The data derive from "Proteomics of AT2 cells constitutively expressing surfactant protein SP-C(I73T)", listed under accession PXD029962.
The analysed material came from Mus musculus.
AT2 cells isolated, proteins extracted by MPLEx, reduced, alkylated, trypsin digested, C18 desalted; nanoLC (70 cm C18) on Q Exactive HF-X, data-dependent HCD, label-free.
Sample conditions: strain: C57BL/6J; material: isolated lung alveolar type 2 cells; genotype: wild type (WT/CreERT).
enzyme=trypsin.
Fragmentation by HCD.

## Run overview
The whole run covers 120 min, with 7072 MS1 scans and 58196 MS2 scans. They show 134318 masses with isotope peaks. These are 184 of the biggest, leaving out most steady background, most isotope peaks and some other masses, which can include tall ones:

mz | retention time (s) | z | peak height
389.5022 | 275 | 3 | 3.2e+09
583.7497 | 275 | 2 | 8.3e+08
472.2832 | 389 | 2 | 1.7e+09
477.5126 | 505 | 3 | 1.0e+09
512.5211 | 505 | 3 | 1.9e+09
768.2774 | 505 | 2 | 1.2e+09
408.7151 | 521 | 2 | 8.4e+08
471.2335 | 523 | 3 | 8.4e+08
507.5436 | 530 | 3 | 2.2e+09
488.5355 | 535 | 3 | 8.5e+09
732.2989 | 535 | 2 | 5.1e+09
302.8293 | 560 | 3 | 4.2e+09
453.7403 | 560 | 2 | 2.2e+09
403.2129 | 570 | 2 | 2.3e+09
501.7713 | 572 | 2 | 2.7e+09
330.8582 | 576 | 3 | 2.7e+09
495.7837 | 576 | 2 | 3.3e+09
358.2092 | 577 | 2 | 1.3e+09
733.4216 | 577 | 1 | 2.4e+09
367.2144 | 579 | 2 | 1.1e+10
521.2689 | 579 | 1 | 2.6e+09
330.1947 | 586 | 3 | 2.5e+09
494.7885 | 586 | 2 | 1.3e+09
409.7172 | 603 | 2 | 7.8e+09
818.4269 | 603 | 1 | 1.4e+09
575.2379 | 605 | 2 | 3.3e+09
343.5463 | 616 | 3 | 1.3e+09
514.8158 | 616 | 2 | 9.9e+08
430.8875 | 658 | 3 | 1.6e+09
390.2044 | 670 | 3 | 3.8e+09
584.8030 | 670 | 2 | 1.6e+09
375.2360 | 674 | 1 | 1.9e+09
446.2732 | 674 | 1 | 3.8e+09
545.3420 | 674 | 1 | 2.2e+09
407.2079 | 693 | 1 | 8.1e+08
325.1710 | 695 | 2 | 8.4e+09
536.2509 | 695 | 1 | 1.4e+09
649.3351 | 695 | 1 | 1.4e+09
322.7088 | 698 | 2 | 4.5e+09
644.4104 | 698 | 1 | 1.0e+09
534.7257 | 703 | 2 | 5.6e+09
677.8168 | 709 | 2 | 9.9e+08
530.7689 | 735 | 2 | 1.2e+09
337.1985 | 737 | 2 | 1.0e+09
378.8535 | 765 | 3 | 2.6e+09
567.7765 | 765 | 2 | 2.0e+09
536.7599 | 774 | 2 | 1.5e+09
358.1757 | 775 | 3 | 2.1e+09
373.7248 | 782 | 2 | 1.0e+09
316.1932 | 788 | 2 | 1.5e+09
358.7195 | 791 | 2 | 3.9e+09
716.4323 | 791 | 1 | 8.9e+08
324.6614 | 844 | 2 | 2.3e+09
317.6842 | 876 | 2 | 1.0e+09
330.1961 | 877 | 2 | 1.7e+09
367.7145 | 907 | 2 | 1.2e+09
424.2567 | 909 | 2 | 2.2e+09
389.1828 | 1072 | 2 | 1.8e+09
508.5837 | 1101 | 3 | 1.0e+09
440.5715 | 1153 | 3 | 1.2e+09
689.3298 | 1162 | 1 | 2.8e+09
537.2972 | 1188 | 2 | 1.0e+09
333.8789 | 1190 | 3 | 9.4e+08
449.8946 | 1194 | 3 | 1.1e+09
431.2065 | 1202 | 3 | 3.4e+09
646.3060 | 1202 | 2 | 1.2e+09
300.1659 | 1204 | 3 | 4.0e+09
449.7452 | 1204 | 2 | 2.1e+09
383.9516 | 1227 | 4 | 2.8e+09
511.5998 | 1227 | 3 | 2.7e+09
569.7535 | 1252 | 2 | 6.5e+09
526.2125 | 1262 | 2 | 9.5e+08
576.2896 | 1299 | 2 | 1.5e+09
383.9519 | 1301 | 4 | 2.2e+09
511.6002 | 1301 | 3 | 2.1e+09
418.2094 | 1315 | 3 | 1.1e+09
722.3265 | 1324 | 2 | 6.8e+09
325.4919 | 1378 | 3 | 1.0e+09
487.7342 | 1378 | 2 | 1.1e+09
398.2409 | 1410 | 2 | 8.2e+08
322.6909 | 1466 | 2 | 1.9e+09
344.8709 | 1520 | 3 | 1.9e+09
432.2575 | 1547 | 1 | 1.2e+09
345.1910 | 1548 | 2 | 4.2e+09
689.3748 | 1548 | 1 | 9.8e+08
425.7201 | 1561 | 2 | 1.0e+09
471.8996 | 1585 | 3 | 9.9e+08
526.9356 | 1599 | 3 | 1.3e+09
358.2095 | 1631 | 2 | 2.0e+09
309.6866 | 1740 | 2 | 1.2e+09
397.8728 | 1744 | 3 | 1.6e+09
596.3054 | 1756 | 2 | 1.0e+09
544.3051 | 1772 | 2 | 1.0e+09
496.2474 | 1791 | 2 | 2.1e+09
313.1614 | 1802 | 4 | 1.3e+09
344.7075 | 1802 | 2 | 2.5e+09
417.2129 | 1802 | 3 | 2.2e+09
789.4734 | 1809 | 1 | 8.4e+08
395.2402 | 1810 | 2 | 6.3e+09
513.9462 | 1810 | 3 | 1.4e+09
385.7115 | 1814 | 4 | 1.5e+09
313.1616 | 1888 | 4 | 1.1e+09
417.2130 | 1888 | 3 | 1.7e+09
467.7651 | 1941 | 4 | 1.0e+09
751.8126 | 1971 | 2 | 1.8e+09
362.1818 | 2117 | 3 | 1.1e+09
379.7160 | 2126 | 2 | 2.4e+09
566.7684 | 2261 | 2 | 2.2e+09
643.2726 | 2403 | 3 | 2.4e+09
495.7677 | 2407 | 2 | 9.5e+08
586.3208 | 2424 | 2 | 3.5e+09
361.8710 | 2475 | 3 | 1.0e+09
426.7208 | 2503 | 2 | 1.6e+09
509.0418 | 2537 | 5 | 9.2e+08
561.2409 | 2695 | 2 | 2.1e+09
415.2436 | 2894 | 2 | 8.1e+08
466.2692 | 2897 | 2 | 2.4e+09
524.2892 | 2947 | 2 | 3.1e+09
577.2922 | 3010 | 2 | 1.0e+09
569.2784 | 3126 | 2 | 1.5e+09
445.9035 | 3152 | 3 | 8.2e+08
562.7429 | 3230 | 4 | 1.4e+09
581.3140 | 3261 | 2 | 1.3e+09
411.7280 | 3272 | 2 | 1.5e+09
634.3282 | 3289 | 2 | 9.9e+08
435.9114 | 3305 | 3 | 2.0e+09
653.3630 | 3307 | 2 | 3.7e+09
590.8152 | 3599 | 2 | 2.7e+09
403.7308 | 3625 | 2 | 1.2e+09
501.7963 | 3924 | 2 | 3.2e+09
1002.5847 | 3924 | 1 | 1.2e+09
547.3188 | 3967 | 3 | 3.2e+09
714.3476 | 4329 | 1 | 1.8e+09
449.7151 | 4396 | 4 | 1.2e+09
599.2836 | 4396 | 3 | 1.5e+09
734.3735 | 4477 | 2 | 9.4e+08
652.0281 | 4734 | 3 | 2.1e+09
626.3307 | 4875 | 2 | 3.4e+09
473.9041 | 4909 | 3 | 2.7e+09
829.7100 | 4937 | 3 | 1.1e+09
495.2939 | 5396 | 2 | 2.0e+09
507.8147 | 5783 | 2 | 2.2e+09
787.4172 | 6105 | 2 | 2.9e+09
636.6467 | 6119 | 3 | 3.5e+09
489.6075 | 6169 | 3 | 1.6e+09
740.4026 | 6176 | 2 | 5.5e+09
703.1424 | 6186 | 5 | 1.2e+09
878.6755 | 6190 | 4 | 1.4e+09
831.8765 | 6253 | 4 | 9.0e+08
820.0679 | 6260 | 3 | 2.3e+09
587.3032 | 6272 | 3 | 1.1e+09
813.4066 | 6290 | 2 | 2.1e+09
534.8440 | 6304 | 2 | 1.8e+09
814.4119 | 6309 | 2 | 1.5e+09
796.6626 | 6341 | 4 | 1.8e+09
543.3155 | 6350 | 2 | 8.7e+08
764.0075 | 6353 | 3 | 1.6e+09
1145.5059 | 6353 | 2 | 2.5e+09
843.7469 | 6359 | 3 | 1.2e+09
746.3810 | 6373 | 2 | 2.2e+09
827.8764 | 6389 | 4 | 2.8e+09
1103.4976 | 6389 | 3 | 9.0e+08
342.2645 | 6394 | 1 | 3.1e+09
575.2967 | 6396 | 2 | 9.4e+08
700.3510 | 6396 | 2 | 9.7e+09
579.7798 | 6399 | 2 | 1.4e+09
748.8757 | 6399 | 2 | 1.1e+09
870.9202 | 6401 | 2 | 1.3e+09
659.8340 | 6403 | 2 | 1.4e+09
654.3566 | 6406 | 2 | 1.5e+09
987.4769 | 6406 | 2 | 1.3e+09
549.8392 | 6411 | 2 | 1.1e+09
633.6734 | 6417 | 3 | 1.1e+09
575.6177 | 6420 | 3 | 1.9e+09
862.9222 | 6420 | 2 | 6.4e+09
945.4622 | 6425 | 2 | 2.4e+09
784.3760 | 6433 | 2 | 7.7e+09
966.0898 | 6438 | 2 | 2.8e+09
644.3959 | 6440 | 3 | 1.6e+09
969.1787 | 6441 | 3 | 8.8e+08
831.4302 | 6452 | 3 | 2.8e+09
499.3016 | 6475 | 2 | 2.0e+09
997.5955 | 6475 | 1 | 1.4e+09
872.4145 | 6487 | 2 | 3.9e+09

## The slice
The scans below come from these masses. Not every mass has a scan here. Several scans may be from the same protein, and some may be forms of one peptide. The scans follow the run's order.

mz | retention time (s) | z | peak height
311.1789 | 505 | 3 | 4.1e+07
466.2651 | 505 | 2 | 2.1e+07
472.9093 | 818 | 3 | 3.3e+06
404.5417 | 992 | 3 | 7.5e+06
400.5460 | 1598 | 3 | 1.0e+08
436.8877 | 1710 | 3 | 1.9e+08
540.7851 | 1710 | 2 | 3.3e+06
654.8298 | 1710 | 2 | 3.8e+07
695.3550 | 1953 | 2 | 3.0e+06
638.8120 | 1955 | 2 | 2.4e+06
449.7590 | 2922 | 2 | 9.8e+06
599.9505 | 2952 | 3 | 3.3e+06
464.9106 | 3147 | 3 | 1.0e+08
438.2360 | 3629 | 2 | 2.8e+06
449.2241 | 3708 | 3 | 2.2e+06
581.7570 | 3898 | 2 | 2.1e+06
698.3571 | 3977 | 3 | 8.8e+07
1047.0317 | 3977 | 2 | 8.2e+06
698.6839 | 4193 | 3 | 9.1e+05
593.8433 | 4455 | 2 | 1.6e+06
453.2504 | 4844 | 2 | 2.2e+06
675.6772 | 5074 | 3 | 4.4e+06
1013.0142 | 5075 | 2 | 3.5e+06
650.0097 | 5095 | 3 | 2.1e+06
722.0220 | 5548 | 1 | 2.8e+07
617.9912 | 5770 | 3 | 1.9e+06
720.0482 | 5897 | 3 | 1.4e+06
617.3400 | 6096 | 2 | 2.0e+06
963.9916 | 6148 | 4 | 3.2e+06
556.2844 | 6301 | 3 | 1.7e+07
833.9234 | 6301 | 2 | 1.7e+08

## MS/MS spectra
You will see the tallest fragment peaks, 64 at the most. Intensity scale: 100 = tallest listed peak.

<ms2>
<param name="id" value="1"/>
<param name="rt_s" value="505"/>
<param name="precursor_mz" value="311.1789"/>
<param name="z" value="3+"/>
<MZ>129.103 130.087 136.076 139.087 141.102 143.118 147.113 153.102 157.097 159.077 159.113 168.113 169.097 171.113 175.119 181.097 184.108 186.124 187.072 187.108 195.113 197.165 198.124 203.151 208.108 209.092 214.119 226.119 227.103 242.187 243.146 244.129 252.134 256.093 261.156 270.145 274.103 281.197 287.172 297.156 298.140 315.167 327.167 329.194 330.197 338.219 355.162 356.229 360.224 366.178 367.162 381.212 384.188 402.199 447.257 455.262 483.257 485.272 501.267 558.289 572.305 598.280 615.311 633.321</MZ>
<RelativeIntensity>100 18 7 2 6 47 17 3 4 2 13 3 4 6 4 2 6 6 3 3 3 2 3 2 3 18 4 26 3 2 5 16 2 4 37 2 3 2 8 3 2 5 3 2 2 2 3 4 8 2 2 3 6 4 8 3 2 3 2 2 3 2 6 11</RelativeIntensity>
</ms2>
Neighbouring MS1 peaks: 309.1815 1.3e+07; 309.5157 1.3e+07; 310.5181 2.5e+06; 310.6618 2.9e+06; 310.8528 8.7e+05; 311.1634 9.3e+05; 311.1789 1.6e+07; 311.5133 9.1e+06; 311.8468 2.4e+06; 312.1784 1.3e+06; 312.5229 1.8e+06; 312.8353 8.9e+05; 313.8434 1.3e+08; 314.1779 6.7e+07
Sequences that fit:
  GLKGESVNK: 0.99
Explained peaks: 129.103 y1-H2O, 130.087 y1-NH3, 141.102 b3-H2O²⁺, 143.118 a2, 147.113 y1, 153.102 b2-H2O, 159.077 int GE-CO, 159.113 int SV-CO, 169.097 int SV-H2O, 171.113 b2, 186.124 int KG, 187.072 int GE, 187.108 int SV, 214.119 int VN, 242.187 int LK, 243.146 y2-H2O, 244.129 y2-NH3, 256.093 int GES-H2O, 261.156 y2, 274.103 int GES, 281.197 b3-H2O, 297.156 int KGE-H2O, 315.167 int KGE, 338.219 b4-H2O, 356.229 b4, 360.224 y3, 381.212 y7²⁺, 402.199 int KGES, 447.257 y4, 485.272 b5, 558.289 y5-H2O, 572.305 b6, 615.311 y6-H2O, 633.321 y6

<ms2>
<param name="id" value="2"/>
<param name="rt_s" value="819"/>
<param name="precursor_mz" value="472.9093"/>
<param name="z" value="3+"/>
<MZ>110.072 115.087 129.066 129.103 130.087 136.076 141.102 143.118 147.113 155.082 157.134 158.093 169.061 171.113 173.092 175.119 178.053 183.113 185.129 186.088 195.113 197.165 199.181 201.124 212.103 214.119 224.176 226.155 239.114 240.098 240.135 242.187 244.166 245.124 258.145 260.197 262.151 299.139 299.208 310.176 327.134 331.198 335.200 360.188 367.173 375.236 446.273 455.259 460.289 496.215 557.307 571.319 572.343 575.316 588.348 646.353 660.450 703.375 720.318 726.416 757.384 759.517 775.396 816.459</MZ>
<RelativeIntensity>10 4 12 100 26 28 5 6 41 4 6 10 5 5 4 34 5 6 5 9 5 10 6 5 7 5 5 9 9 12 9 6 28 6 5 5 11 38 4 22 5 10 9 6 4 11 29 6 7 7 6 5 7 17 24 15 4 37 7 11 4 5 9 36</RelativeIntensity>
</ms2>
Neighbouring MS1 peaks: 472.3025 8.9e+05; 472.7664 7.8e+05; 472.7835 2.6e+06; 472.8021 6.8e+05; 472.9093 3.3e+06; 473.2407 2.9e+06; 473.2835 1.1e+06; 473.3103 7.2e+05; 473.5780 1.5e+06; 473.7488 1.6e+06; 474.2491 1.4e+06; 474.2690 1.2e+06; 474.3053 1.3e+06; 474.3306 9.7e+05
Sequences that fit:
  QQQEKEAEALSR: 0.99
Explained peaks: 158.093 y1-NH3, 175.119 y1, 239.114 b2-H2O, 240.098 b2-NH3, 245.124 y2-NH3, 262.151 y2, 367.173 b3-H2O, 375.236 y3, 446.273 y4, 496.215 b4-H2O, 557.307 y5-H2O, 575.316 y5, 646.353 y6, 757.384 y7-H2O, 775.396 y7

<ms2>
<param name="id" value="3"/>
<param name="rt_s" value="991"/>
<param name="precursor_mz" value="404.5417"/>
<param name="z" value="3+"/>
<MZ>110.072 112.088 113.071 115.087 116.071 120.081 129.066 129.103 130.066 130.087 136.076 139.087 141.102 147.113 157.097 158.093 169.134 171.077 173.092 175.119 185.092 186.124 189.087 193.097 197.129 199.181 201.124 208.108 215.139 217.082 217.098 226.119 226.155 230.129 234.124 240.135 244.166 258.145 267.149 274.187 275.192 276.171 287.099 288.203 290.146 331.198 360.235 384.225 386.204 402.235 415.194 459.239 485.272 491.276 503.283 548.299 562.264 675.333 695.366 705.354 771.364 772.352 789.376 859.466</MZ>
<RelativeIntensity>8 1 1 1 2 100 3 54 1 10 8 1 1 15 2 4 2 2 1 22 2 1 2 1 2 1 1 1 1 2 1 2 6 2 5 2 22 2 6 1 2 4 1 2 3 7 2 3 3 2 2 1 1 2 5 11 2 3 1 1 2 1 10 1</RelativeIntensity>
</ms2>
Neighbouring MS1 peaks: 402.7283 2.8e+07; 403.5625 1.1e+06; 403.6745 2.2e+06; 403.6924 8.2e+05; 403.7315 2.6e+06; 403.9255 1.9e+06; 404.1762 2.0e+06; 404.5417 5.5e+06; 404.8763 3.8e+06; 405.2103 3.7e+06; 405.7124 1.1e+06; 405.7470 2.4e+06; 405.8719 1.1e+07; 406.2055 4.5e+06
Sequences that fit:
  FFKNGDTASPK: 0.99
Explained peaks: 120.081 imm F, 129.103 y1-H2O, 130.087 y1-NH3, 147.113 y1, 157.097 y3-H2O²⁺, 173.092 int TA, 185.092 int SP, 189.087 int DT-CO, 217.082 int DT, 226.155 y2-H2O, 244.166 y2, 267.149 a2, 276.171 int FK, 287.099 int NGD, 331.198 y3, 384.225 y4-H2O, 402.235 y4, 415.194 int KNGD, 459.239 y9²⁺, 485.272 y5-H2O, 503.283 y5, 675.333 y7, 771.364 y8-H2O, 772.352 y8-NH3, 789.376 y8
Likely also present: NFGMGKR/2 at m/z 405.21, with 175.119 y1, 360.235 y3, 491.276 y4, 548.299 y5, 695.366 y6

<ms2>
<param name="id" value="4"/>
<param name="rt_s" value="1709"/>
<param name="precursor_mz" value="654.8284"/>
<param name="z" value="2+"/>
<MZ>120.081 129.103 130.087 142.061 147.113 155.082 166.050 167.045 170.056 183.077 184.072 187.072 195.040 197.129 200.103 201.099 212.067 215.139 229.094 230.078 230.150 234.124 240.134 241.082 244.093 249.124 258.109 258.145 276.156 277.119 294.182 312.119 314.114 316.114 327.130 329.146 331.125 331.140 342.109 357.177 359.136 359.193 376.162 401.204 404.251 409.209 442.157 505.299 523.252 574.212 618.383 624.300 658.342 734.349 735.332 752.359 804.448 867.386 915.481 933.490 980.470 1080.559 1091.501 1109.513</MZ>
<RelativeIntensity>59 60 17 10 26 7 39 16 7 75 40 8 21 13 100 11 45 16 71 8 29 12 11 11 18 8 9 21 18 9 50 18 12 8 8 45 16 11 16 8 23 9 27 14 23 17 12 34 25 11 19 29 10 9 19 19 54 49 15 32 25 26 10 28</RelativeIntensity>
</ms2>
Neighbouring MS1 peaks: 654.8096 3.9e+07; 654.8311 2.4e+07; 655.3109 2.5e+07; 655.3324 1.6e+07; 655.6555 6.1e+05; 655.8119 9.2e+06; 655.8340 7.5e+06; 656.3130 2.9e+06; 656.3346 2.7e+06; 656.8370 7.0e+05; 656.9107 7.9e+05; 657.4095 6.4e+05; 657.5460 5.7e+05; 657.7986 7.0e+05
Sequences that fit:
  NNFEGEITKEK: 0.99
Explained peaks: 120.081 imm F, 129.103 y1-H2O, 130.087 y1-NH3, 147.113 y1, 201.099 a2, 212.067 b2-NH3, 229.094 b2, 258.145 y2-H2O, 276.156 y2, 316.114 int EGE, 359.136 b3-NH3, 359.193 int TKE, 376.162 b3, 401.204 int GEIT, 404.251 y3, 505.299 y4, 618.383 y5, 804.448 y7, 915.481 y8-H2O, 933.490 y8, 1080.559 y9
Likely also present: AQEIDQTNDFK/2 at m/z 654.81, with 200.103 b2, 294.182 y2, 329.146 b3, 409.209 y3, 523.252 y4, 624.300 y5, 752.359 y6, 867.386 y7, 980.470 y8, 1109.513 y9

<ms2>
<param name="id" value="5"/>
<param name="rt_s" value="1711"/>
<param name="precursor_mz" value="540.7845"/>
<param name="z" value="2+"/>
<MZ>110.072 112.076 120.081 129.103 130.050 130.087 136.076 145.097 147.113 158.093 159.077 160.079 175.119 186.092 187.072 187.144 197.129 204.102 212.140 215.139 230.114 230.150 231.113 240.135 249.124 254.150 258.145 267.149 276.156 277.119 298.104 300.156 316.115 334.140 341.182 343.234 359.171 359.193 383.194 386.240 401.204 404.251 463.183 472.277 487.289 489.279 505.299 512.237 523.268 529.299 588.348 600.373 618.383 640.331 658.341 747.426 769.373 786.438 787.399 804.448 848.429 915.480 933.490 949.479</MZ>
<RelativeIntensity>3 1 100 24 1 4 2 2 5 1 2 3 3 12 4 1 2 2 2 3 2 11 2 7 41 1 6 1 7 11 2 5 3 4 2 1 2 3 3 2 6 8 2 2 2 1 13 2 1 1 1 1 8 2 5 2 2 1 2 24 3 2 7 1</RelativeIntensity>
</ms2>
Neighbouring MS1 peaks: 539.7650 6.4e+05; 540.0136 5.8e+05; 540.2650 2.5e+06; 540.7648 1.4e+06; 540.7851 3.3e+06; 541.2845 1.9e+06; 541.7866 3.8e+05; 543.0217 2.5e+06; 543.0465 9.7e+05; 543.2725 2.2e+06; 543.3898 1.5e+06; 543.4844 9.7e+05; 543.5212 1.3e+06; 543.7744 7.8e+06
Compared with scan 4, the neutral mass is about 228.09 Da lighter. The two peak together, so the shorter may have broken off the longer in the ion source. The peaks in common include scan 4's y1, y2, y3, y4, y5, y7 and y8.
Sequences that fit:
  FEGEITKEK: 0.99
Explained peaks: 120.081 imm F, 129.103 y1-H2O, 130.087 y1-NH3, 147.113 y1, 159.077 int EG-CO, 187.072 int EG, 187.144 int IT-CO, 197.129 int IT-H2O, 212.140 int TK-H2O, 215.139 int IT, 230.150 int TK, 249.124 a2, 258.145 y2-H2O, 276.156 y2, 277.119 b2, 298.104 int EGE-H2O, 300.156 int GEI, 316.115 int EGE, 334.140 b3, 341.182 int TKE-H2O, 343.234 int ITK, 359.193 int TKE, 386.240 y3-H2O, 401.204 int GEIT, 404.251 y3, 463.183 b4, 472.277 int EITK, 487.289 y4-H2O, 505.299 y4, 600.373 y5-H2O, 618.383 y5, 747.426 y6, 786.438 y7-H2O, 787.399 b7-H2O, 804.448 y7, 915.480 y8-H2O, 933.490 y8

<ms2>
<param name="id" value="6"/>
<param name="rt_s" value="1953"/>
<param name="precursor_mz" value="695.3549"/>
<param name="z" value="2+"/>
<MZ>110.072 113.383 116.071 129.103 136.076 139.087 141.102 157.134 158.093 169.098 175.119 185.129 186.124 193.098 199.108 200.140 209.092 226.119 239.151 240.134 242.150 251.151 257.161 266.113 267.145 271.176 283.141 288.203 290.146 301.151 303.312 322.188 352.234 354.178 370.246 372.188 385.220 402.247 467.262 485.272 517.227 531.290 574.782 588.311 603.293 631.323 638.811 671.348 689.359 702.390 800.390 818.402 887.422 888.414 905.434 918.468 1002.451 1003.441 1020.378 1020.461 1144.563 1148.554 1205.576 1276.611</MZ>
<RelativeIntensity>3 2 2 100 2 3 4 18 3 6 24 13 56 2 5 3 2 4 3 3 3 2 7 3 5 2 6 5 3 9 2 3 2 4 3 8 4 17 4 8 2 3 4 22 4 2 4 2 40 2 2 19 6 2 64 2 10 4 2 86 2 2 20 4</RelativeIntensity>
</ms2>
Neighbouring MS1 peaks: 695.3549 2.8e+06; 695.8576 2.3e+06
Sequences that fit:
  LAGKDSETGENIR: 0.99
Explained peaks: 157.134 a2, 158.093 y1-NH3, 175.119 y1, 185.129 b2, 186.124 int GK, 242.150 b3, 257.161 int AGK, 271.176 y2-NH3, 288.203 y2, 301.151 int GKD, 352.234 b4-H2O, 370.246 b4, 372.188 int AGKD, 385.220 y3-NH3, 402.247 y3, 467.262 b5-H2O, 485.272 b5, 531.290 y4, 574.782 y10²⁺, 588.311 y5, 603.293 y11²⁺, 638.811 y12²⁺, 671.348 y6-H2O, 689.359 y6, 800.390 y7-H2O, 818.402 y7, 887.422 y8-H2O, 888.414 y8-NH3, 905.434 y8, 1002.451 y9-H2O, 1003.441 y9-NH3, 1020.461 y9, 1148.554 y10, 1205.576 y11, 1276.611 y12

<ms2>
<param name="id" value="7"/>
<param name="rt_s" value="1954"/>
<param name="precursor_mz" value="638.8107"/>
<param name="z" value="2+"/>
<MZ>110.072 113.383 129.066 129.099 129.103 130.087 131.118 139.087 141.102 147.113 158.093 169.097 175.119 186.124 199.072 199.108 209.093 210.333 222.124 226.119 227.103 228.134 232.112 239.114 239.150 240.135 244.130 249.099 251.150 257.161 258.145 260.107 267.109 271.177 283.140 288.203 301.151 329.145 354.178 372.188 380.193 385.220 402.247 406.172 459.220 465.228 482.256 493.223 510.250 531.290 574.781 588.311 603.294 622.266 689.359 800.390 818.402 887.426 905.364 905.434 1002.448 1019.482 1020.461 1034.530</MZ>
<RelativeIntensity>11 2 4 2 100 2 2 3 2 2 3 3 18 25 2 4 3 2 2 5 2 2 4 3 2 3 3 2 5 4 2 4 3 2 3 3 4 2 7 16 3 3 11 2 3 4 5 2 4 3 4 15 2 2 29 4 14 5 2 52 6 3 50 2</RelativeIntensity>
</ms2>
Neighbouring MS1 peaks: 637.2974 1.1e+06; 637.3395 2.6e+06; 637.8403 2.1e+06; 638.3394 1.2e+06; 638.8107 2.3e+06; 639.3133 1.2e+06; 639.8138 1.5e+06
Compared with scan 6, this peptide measures about 113.09 Da lighter. The two peak together, so the shorter may have broken off the longer in the ion source. The peaks in common include that scan's y4, y5, y6, y7, y8, y9, y10²⁺ and y11²⁺. Shifted by that mass: that scan's b3 to 129.066 (b2 here), b4 to 257.161 (b3 here), b5 to 372.188 (b4 here).
Sequences that fit:
  AGKDSETGENIR: 0.99
Explained peaks: 129.066 b2, 158.093 y1-NH3, 175.119 y1, 186.124 int GK, 228.134 int NI, 239.150 b3-H2O, 240.135 b3-NH3, 244.130 int KD, 257.161 b3, 271.177 y2-NH3, 288.203 y2, 301.151 int GKD, 354.178 b4-H2O, 372.188 b4, 385.220 y3-NH3, 402.247 y3, 459.220 b5, 531.290 y4, 574.781 y10²⁺, 588.311 y5, 603.294 y11²⁺, 689.359 y6, 800.390 y7-H2O, 818.402 y7, 887.426 y8-H2O, 905.434 y8, 1002.448 y9-H2O, 1020.461 y9

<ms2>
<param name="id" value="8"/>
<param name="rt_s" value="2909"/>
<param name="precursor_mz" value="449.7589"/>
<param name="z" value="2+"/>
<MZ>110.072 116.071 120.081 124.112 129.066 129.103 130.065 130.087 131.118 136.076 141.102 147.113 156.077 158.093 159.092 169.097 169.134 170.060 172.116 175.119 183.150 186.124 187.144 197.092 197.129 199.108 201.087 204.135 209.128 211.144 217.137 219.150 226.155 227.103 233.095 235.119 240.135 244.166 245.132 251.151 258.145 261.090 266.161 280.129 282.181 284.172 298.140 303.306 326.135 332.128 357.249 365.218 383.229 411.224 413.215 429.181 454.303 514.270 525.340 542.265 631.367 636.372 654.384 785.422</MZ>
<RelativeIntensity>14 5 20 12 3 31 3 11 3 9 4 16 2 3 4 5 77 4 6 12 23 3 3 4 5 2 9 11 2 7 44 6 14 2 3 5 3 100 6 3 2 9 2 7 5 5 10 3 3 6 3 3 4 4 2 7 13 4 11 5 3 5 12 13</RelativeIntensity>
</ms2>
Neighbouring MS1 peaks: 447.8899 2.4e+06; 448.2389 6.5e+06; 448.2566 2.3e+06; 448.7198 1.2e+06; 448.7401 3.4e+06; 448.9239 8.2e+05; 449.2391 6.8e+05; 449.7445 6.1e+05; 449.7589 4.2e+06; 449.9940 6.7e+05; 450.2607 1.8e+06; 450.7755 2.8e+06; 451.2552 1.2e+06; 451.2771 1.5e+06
Sequences that fit:
  IMEAPIPK: 0.99
Explained peaks: 129.103 y1-H2O, 130.087 y1-NH3, 147.113 y1, 217.137 a2, 226.155 y2-H2O, 244.166 y2, 245.132 b2, 280.129 int EAP-H2O, 282.181 int API, 298.140 int EAP, 332.128 int MEA, 357.249 y3, 411.224 int EAPI, 429.181 int MEAP, 454.303 y4, 514.270 a5, 525.340 y5, 542.265 b5, 636.372 y6-H2O, 654.384 y6, 785.422 y7

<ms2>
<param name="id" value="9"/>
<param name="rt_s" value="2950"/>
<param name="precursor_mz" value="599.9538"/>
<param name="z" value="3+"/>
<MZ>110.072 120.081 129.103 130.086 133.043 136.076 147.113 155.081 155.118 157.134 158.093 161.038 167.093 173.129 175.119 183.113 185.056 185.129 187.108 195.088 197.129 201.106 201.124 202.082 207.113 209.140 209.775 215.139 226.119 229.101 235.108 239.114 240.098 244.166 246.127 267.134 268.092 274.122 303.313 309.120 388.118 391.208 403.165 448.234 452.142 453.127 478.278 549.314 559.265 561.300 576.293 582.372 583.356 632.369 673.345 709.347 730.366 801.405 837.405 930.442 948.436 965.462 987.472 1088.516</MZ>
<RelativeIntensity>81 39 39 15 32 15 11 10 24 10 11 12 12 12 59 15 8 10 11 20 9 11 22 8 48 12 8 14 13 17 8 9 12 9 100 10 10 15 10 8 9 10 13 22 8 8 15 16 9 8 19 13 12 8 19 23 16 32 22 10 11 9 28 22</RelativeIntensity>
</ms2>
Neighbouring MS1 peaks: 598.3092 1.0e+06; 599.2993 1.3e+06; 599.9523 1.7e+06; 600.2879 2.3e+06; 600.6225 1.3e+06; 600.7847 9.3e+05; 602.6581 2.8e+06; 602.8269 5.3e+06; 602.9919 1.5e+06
Sequences that fit:
  C[Carbamidomethyl]LELGHTGEAGPQAMAR: 0.99
Explained peaks: 110.072 imm H, 133.043 a1, 155.081 int GP, 158.093 y1-NH3, 167.093 int GH-CO, 175.119 y1, 195.088 int GH, 226.119 int PQ, 239.114 int HT, 246.127 a2, 274.122 b2, 403.165 b3, 448.234 y4, 559.265 y5-NH3, 576.293 y5, 673.345 y6, 730.366 y7, 801.405 y8, 930.442 y9, 987.472 y10, 1088.516 y11

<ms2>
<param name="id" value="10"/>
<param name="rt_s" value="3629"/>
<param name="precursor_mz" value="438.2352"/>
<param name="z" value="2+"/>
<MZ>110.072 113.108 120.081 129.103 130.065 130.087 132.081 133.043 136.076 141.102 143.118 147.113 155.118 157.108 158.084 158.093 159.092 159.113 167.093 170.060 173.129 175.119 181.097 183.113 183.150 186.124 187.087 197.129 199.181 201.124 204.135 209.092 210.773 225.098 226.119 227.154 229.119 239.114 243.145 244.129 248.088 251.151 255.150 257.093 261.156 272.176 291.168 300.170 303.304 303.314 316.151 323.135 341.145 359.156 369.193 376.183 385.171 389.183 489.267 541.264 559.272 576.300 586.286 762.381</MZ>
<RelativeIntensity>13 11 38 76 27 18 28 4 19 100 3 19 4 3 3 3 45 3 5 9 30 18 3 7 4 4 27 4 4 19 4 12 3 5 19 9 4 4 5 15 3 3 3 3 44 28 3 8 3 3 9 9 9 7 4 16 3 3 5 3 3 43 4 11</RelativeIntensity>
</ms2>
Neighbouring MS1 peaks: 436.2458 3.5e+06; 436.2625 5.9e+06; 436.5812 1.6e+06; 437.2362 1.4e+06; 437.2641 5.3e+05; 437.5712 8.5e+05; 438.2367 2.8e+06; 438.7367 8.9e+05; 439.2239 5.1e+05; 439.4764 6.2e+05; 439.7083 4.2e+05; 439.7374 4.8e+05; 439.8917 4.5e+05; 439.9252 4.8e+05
Sequences that fit:
  LWSLDNK: 0.99
Explained peaks: 129.103 y1-H2O, 130.087 y1-NH3, 147.113 y1, 159.092 imm W, 243.145 y2-H2O, 244.129 y2-NH3, 261.156 y2, 272.176 a2, 300.170 b2, 316.151 int SLD, 359.156 y3-NH3, 369.193 b3-H2O, 376.183 y3, 489.267 y4, 559.272 y5-NH3, 576.300 y5, 762.381 y6

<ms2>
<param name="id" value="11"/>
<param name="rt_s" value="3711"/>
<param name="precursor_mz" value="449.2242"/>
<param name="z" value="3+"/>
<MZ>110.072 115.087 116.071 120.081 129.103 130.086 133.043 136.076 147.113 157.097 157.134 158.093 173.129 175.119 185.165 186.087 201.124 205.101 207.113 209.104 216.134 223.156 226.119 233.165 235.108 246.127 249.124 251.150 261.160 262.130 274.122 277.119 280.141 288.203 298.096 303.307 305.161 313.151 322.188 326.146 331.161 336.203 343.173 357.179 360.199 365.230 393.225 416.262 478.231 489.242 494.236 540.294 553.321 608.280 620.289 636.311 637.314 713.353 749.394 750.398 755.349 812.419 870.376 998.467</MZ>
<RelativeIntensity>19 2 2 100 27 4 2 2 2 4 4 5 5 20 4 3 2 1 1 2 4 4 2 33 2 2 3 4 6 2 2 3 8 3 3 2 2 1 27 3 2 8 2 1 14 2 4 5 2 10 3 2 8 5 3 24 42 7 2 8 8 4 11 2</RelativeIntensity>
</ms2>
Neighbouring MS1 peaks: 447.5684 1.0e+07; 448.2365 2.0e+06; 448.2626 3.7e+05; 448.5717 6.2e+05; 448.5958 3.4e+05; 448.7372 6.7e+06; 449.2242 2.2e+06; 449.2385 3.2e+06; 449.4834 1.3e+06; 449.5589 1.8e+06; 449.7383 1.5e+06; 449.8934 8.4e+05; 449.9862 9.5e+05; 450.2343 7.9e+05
Sequences that fit:
  IFSKDFNGDFR: 0.99
Explained peaks: 120.081 imm F, 158.093 y1-NH3, 175.119 y1, 207.113 int FS-CO, 216.134 int SK, 233.165 a2, 235.108 int FS, 261.160 b2, 305.161 y2-NH3, 313.151 int SKD-H2O, 322.188 y2, 331.161 int SKD, 478.231 int FSKD, 494.236 y4, 608.280 y5, 755.349 y6, 870.376 y7, 998.467 y8
Likely also present: AAHIFNESLVC[Carbamidomethyl]HQIR/4 at m/z 449.48, with 280.141 b3, 288.203 y2, 393.225 b4, 416.262 y3, 540.294 b5, 553.321 y4, 713.353 y5, 812.419 y6

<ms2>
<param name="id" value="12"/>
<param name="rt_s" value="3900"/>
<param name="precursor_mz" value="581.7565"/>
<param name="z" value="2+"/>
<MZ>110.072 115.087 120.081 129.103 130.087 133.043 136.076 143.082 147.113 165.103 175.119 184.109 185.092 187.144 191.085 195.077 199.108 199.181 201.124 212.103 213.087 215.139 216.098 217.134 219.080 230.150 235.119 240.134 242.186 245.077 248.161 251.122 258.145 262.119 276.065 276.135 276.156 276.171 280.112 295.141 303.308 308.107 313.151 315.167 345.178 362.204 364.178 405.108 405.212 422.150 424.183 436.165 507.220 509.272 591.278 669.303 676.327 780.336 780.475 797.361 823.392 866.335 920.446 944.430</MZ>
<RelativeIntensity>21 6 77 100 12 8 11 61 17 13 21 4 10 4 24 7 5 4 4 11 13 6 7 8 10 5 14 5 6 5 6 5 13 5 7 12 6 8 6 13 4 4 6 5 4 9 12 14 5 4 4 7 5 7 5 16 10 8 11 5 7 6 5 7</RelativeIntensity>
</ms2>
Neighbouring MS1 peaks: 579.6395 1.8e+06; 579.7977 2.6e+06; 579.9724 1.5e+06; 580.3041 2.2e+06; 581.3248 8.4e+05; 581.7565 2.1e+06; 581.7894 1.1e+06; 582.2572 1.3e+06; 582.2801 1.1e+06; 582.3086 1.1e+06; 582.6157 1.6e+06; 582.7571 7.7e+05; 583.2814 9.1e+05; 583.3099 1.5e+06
Sequences that fit:
  SMFQC[Carbamidomethyl]FNTK: 0.99
Explained peaks: 120.081 imm F, 129.103 y1-H2O, 130.087 y1-NH3, 133.043 imm C(cam), 147.113 y1, 191.085 a2, 219.080 b2, 230.150 y2-H2O, 248.161 y2, 345.178 y3-NH3, 362.204 y3, 422.150 int C[Carbamidomethyl]FN, 436.165 int FQC[Carbamidomethyl], 509.272 y4, 669.303 y5, 780.336 y6-NH3, 797.361 y6, 944.430 y7

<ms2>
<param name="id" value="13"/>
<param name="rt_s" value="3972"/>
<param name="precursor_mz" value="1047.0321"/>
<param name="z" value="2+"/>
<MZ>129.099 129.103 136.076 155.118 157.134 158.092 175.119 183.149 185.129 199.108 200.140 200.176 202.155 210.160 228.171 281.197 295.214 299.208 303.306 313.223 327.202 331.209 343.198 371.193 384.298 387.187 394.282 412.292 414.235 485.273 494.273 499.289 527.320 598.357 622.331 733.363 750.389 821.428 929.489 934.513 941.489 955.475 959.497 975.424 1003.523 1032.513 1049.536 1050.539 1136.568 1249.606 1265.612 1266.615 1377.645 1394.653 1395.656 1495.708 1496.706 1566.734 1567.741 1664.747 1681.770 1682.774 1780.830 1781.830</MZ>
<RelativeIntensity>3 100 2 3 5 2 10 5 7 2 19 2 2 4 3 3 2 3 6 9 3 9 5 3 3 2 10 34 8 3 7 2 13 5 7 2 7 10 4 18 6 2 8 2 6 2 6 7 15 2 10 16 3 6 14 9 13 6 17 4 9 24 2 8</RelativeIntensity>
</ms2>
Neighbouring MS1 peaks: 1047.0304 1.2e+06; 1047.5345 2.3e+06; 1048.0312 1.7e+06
Sequences that fit:
  LAKVDATEESDLAQQYGVR: 0.99
Explained peaks: 136.076 imm Y, 157.134 a2, 158.092 y1-NH3, 175.119 y1, 185.129 b2, 200.140 int AK, 200.176 int KV-CO, 228.171 int KV, 295.214 b3-H2O, 299.208 int AKV, 313.223 b3, 331.209 y3, 343.198 int KVD, 384.298 a4, 387.187 int VDAT, 394.282 b4-H2O, 412.292 b4, 414.235 int AKVD, 494.273 y4, 527.320 b5, 598.357 b6, 622.331 y5, 733.363 y6-NH3, 750.389 y6, 821.428 y7, 934.513 y8, 1032.513 y9-NH3, 1049.536 y9, 1050.539 y9 iso1, 1136.568 y10, 1265.612 y11, 1394.653 y12, 1495.708 y13, 1496.706 y13 iso1, 1566.734 y14, 1664.747 y15-NH3, 1681.770 y15, 1780.830 y16

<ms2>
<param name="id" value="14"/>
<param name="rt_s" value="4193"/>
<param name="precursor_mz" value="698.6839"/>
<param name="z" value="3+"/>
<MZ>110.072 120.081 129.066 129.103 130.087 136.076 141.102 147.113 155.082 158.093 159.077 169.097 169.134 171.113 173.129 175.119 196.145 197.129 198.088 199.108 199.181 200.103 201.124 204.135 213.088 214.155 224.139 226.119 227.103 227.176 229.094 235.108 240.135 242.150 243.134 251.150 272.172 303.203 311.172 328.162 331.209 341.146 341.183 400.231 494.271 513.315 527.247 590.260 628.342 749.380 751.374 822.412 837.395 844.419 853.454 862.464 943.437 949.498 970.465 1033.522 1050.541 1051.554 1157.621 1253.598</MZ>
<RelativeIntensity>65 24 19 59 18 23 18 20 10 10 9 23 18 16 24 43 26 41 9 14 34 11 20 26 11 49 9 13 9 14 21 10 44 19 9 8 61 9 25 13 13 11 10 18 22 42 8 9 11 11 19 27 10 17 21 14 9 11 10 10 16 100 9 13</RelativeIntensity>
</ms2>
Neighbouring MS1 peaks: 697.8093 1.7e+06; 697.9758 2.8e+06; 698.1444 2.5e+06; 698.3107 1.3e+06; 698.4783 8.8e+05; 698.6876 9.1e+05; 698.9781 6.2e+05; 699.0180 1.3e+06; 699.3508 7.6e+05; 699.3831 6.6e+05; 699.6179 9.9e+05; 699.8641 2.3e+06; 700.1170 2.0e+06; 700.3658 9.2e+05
Sequences that fit:
  LAKVDATEESDLAQQ[Deamidated]YGVR: 0.40
  LAKVDATEESDLAQ[Deamidated]QYGVR: 0.40
  something else: 0.20
Explained peaks, taking the likeliest candidate: 136.076 imm Y, 158.093 y1-NH3, 175.119 y1, 331.209 y3, 494.271 y4, 751.374 y6, 822.412 y7

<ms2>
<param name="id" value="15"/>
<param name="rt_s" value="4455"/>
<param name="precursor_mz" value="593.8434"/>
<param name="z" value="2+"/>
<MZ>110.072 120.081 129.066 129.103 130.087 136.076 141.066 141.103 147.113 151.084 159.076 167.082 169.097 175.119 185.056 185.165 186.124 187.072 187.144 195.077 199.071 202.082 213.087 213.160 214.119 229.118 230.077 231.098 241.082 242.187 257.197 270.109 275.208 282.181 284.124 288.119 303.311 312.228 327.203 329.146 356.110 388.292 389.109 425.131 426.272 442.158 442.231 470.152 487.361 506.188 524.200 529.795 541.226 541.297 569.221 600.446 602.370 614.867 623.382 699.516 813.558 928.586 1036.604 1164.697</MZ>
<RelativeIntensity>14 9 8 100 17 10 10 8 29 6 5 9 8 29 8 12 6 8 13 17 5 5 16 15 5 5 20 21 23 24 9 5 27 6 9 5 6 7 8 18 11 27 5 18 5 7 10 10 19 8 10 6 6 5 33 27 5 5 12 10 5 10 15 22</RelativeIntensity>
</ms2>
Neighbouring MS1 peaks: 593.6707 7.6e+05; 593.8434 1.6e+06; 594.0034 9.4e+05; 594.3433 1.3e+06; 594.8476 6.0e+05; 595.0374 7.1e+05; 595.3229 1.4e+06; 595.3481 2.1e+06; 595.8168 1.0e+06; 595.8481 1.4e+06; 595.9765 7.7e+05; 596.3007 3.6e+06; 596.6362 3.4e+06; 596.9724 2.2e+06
Sequences that fit:
  EEDNVLVLKK: 0.90
Explained peaks: 129.103 y1-H2O, 130.087 y1-NH3, 147.113 y1, 231.098 a2, 241.082 b2-H2O, 257.197 y2-H2O, 275.208 y2, 312.228 int VLV, 327.203 int NVL, 329.146 int DNV, 356.110 b3-H2O, 388.292 y3, 426.272 int NVLV, 442.231 int DNVL, 470.152 b4-H2O, 487.361 y4, 569.221 b5-H2O, 600.446 y5, 699.516 y6, 813.558 y7, 928.586 y8

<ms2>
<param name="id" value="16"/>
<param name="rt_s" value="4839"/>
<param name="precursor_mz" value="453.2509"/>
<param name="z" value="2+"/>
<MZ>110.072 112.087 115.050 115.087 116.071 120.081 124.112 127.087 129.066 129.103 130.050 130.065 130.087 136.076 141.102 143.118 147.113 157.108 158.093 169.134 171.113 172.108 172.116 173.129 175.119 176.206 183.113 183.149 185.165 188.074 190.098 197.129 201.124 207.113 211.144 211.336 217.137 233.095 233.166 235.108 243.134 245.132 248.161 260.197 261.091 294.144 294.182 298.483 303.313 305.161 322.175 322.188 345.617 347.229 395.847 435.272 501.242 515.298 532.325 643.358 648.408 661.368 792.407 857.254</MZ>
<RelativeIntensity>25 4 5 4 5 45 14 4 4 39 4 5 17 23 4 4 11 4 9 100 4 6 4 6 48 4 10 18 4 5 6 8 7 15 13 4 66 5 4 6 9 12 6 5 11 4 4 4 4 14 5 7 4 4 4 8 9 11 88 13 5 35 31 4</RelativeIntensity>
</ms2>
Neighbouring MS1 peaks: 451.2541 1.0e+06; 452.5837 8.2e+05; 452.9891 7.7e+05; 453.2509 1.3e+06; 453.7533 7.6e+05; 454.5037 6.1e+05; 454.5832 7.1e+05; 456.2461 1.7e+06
Sequences that fit:
  IMEPLFR: 0.99
Explained peaks: 112.087 imm R-NH3, 120.081 imm F, 157.108 y1-H2O, 158.093 y1-NH3, 175.119 y1, 183.149 int PL-CO, 211.144 int PL, 217.137 a2, 233.095 int ME-CO, 245.132 b2, 261.091 int ME, 305.161 y2-NH3, 322.188 y2, 435.272 y3, 515.298 y4-NH3, 532.325 y4, 643.358 y5-H2O, 661.368 y5, 792.407 y6

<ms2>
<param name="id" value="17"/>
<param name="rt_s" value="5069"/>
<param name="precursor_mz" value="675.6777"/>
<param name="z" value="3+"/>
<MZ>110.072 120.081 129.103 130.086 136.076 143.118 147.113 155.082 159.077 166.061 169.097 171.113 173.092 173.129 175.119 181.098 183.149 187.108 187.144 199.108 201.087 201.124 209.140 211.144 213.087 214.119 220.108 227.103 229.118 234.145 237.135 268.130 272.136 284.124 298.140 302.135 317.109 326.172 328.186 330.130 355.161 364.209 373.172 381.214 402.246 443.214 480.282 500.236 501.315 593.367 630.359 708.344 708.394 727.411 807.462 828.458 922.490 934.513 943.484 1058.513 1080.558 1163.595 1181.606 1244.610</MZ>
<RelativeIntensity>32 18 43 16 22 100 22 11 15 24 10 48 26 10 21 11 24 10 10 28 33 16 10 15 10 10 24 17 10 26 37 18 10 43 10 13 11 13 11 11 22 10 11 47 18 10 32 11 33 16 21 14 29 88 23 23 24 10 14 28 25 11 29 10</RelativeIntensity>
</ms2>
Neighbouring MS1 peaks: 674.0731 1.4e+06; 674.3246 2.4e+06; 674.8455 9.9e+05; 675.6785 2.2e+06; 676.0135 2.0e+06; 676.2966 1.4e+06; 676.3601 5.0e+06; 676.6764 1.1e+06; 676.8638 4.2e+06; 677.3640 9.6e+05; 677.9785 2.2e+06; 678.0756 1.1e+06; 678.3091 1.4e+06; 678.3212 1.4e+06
Sequences that fit:
  AETAPLPTSVDDTPEVLNR: 0.99
Explained peaks: 173.092 a2, 175.119 y1, 201.087 b2, 272.136 y2-NH3, 284.124 b3-H2O, 302.135 b3, 326.172 int PEV, 330.130 int VDD, 355.161 b4-H2O, 364.209 y6²⁺, 373.172 b4, 402.246 y3, 500.236 int PTSVD, 501.315 y4, 630.359 y5, 727.411 y6, 828.458 y7, 943.484 y8, 1058.513 y9, 1244.610 y11

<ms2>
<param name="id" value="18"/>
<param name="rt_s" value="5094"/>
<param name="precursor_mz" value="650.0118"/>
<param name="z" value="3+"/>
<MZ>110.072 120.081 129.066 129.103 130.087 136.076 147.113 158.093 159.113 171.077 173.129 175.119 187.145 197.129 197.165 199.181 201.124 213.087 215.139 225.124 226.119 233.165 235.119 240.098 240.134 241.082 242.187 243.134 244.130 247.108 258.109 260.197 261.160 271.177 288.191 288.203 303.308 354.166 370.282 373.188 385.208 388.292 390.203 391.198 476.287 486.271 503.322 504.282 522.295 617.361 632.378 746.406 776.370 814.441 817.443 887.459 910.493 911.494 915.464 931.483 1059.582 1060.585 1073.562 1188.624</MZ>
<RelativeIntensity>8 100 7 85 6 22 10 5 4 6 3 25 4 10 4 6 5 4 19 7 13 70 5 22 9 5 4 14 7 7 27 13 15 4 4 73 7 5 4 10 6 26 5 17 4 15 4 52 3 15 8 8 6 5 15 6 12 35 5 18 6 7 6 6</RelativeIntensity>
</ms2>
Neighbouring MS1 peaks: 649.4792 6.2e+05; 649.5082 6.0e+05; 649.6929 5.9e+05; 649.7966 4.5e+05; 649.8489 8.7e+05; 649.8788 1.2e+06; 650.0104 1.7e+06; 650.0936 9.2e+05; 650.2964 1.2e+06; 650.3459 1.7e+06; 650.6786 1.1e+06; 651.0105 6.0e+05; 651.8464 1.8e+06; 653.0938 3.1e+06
Sequences that fit:
  FIELEQEKNAELTDLR: 0.90
Explained peaks: 120.081 imm F, 158.093 y1-NH3, 175.119 y1, 187.145 int LT-CO, 197.129 int LT-H2O, 215.139 int LT, 225.124 int IE-H2O, 233.165 a2, 240.098 int EQ-H2O, 243.134 int IE, 244.130 y4-NH3²⁺, 258.109 int EQ, 261.160 b2, 271.177 y2-NH3, 288.203 y2, 390.203 b3, 486.271 y4-H2O, 504.282 y4, 617.361 y5, 746.406 y6, 817.443 y7, 887.459 b15²⁺, 931.483 y8, 1059.582 y9, 1060.585 y9 iso1, 1188.624 y10

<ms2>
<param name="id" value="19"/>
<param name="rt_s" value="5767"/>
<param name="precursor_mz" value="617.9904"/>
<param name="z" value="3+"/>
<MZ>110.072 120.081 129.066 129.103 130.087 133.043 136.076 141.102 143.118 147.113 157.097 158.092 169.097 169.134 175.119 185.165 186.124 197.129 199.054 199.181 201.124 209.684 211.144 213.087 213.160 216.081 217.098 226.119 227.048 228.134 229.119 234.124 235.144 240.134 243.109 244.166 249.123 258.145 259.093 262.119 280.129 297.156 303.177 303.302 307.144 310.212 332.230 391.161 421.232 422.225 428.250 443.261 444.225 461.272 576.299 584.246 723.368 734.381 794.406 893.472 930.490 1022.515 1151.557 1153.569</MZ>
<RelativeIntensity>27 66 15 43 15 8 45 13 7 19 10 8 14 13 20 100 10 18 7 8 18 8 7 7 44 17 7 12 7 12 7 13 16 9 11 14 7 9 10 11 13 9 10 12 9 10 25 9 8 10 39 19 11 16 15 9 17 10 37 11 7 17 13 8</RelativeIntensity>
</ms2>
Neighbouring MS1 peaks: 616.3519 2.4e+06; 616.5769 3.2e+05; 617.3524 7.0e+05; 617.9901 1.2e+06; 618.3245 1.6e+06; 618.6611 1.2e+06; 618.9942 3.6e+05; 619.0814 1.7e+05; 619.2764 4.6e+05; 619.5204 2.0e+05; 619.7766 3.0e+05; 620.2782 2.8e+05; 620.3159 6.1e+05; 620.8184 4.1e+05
Sequences that fit:
  VLVGANFEEVAFDEK[Carbamidomethyl]K: 0.75
  something else: 0.25
Explained peaks: 120.081 imm F, 129.103 y1-H2O, 130.087 y1-NH3, 147.113 y1, 185.165 a2, 213.160 b2, 228.134 int VGA, 243.109 int GAN, 332.230 y2, 391.161 int NFE, 443.261 y3-H2O, 461.272 y3, 576.299 y4, 723.368 y5, 794.406 y6, 893.472 y7, 1022.515 y8, 1151.557 y9

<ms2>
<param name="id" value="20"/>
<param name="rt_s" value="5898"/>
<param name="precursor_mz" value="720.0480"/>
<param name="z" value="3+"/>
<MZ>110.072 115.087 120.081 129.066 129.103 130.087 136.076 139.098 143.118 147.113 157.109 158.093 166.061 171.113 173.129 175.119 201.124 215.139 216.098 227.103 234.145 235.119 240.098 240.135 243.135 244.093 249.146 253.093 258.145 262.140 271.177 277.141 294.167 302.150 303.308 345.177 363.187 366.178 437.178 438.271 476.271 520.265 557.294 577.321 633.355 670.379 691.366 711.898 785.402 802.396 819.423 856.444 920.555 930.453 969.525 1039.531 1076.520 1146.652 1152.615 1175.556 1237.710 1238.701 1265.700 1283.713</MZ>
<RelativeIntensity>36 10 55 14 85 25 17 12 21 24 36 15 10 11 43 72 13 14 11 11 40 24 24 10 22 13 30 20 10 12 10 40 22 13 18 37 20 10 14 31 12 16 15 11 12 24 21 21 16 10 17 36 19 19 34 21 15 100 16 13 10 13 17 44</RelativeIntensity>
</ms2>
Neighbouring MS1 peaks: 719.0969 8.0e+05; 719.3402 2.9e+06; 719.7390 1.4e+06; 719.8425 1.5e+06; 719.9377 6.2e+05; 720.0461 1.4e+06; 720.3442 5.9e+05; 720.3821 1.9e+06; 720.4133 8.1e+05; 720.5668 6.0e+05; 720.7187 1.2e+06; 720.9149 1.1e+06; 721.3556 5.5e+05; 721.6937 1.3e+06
Sequences that fit:
  AVEKELDALLEQQNTIESK: 0.99
Explained peaks: 129.103 y1-H2O, 130.087 y1-NH3, 143.118 a2, 147.113 y1, 171.113 b2, 234.145 y2, 345.177 y3-H2O, 363.187 y3, 476.271 y4, 557.294 b5, 577.321 y5, 670.379 b6, 691.366 y6, 785.402 b7, 802.396 y7-NH3, 819.423 y7, 856.444 b8, 930.453 y8-NH3, 969.525 b9, 1076.520 y9

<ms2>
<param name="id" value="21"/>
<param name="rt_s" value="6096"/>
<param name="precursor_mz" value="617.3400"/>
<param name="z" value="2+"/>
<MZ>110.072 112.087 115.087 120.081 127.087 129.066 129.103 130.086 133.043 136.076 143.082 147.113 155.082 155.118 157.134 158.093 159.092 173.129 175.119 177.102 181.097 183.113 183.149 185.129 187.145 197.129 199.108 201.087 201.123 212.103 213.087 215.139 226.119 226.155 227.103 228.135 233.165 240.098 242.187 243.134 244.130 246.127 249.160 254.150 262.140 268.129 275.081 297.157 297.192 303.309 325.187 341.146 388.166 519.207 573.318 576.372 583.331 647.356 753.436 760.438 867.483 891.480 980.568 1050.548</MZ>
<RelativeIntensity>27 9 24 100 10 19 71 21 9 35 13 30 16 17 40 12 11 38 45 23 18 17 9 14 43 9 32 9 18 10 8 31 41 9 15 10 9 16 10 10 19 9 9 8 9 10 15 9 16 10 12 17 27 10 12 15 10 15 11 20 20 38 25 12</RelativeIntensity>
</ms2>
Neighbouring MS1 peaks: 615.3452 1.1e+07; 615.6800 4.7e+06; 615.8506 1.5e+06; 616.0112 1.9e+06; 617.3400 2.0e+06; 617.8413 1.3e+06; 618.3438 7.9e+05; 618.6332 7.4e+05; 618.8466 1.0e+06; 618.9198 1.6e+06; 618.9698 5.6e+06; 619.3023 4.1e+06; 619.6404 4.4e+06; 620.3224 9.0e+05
Sequences that fit:
  AATVMINC[Carbamidomethyl]LLK: 0.99
Explained peaks: 115.087 a2, 129.103 y1-H2O, 130.086 y1-NH3, 133.043 imm C(cam), 143.082 b2, 147.113 y1, 226.119 b3-H2O, 242.187 y2-H2O, 244.130 b3, 325.187 b4-H2O, 647.356 y5, 760.438 y6, 891.480 y7
Likely also present: EQTLSPTIINGLHSIAR/3 at m/z 617.34, with 175.119 y1, 583.331 y5, 753.436 y7, 867.483 y8, 980.568 y9

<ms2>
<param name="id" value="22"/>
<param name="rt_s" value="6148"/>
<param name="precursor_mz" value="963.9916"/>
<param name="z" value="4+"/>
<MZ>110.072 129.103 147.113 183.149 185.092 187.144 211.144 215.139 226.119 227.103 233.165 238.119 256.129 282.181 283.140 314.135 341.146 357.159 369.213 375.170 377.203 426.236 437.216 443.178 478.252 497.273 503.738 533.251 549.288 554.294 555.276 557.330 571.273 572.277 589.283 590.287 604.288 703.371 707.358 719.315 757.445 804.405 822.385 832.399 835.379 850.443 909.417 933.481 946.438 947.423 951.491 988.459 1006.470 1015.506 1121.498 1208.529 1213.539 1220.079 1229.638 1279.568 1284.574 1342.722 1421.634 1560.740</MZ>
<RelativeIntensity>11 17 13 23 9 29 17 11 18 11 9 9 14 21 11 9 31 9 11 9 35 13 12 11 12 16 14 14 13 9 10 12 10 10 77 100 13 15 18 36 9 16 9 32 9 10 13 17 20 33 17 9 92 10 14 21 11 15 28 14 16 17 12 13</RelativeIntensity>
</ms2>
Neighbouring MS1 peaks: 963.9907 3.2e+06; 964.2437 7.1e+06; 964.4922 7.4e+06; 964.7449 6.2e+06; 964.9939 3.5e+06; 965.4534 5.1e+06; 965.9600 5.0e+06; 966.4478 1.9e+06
Sequences that fit:
  TLDKVSLGDTAQIPSALQGPQATPLAASDPSDSAATTEK: 0.90
Explained peaks: 129.103 y1-H2O, 147.113 y1, 187.144 a2, 215.139 b2, 238.119 int PSA-H2O, 256.129 int PSA, 282.181 int PLA, 283.140 int QGP, 369.213 int IPSA, 377.203 y3, 426.236 int QIPS, 478.252 y4, 497.273 int PSALQ, 503.738 y10²⁺, 549.288 y5, 554.294 int PSALQG, 555.276 int PLAASD, 557.330 b5, 707.358 y7, 757.445 b7, 822.385 y8, 909.417 y9, 988.459 y10-H2O, 1006.470 y10, 1121.498 y11, 1208.529 y12, 1229.638 b12, 1279.568 y13, 1342.722 b13, 1560.740 y16

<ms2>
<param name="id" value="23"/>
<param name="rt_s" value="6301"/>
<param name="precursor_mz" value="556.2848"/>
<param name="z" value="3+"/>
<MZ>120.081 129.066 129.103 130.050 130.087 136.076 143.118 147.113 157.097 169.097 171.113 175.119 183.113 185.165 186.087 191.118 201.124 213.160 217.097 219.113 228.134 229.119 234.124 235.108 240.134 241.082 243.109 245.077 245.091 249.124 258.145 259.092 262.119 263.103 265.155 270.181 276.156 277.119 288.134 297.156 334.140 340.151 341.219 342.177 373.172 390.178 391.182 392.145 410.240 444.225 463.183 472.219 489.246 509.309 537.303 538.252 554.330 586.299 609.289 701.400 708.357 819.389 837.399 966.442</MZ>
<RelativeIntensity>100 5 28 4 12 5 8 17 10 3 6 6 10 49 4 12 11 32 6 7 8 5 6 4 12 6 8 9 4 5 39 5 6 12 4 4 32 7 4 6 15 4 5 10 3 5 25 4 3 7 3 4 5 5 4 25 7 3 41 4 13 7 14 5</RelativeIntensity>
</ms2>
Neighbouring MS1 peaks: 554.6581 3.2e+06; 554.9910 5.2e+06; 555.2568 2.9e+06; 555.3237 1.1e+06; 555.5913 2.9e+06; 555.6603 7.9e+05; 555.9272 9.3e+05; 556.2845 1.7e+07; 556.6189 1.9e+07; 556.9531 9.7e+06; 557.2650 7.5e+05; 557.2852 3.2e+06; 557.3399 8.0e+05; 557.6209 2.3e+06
Sequences that fit:
  VLVGANFEEVAFDEK: 0.99
Explained peaks: 120.081 imm F, 129.066 int GA, 129.103 y1-H2O, 130.087 y1-NH3, 143.118 int VA-CO, 147.113 y1, 157.097 int VG, 171.113 int VA, 185.165 a2, 186.087 int AN, 191.118 int AF-CO, 201.124 int EV-CO, 213.160 b2, 219.113 int AF, 228.134 int VGA, 229.119 int EV, 234.124 int NF-CO, 235.108 int FD-CO, 241.082 int EE-H2O, 243.109 int GAN, 245.077 int DE, 249.124 int FE-CO, 258.145 y2-H2O, 259.092 int EE, 262.119 int NF, 263.103 int FD, 270.181 int LVG, 276.156 y2, 277.119 int FE, 334.140 int AFD, 341.219 int LVGA, 342.177 int VGAN, 373.172 y3-H2O, 390.178 int GANF, 391.182 y3, 392.145 int FDE, 463.183 int AFDE, 537.303 b6-NH3, 538.252 y4, 554.330 b6, 609.289 y5, 701.400 b7, 708.357 y6, 819.389 y7-H2O, 837.399 y7, 966.442 y8

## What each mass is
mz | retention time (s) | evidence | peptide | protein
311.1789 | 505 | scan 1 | GLKGESVNK | Aldh3a2
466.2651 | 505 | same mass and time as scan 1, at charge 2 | GLKGESVNK | Aldh3a2
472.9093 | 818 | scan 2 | QQQEKEAEALSR | Pym1
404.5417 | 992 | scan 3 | FFKNGDTASPK | P4hb
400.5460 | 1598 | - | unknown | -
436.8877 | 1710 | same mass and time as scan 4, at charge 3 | NNFEGEITKEK | P4hb
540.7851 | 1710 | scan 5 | FEGEITKEK | P4hb
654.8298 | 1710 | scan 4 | NNFEGEITKEK | P4hb
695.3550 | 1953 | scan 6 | LAGKDSETGENIR | Hspa9
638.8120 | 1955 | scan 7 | AGKDSETGENIR | Hspa9
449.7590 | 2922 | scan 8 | IMEAPIPK | Hmgn5
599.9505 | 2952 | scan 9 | C[Carbamidomethyl]LELGHTGEAGPQAMAR | Pfas
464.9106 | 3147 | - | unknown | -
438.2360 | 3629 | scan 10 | LWSLDNK | Strn4
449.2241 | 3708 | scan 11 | IFSKDFNGDFR | Sec23b
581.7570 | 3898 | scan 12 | SMFQC[Carbamidomethyl]FNTK | Mroh1
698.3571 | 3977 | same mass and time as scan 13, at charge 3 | LAKVDATEESDLAQQYGVR | P4hb
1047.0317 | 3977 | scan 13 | LAKVDATEESDLAQQYGVR | P4hb
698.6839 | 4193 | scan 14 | LAKVDATEESDLAQQ[Deamidated]YGVR (site uncertain) | P4hb
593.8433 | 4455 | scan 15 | EEDNVLVLKK | P4hb
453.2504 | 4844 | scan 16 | IMEPLFR | Ppp2r5c
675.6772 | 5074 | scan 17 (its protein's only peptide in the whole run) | AETAPLPTSVDDTPEVLNR | Cds2 (rests on one peptide)
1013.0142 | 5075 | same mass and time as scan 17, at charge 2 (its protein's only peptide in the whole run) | AETAPLPTSVDDTPEVLNR | Cds2 (rests on one peptide)
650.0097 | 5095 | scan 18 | FIELEQEKNAELTDLR | Akap9
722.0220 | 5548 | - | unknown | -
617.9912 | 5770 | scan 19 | VLVGANFEEVAFDEK[Carbamidomethyl]K (uncertain) | P4hb, if the peptide is right
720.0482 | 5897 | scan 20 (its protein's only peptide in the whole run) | AVEKELDALLEQQNTIESK | Cog4 (rests on one peptide)
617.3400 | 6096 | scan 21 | AATVMINC[Carbamidomethyl]LLK | Mroh1
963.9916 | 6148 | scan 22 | TLDKVSLGDTAQIPSALQGPQATPLAASDPSDSAATTEK | Pym1
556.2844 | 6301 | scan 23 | VLVGANFEEVAFDEK | P4hb
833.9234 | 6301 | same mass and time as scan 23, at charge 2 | VLVGANFEEVAFDEK | P4hb

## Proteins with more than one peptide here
- Scans 2 and 22: 2 peptides of Partner of Y14 and mago (Pym1, Q8CHP5). These scans cover residues 99-149 of its 203 residues.
- Scans 3, 4, 5, 13, 14, 15 and 23: 6 peptides of Protein disulfide-isomerase (P4hb, P09103). These scans cover residues 24-33, 81-99, 106-116, 216-226 and 373-387 of its 509 residues. Scan 19 may belong here too.
- Scans 6 and 7: 2 peptides of Stress-70 protein, mitochondrial (Hspa9, P38647). These scans cover residues 622-634 of its 679 residues.
- Scans 12 and 21: 2 peptides of Maestro heat-like repeat-containing protein family member 1 (Mroh1, E0CZ22). These scans cover residues 766-774 and 1071-1081 of its 1640 residues.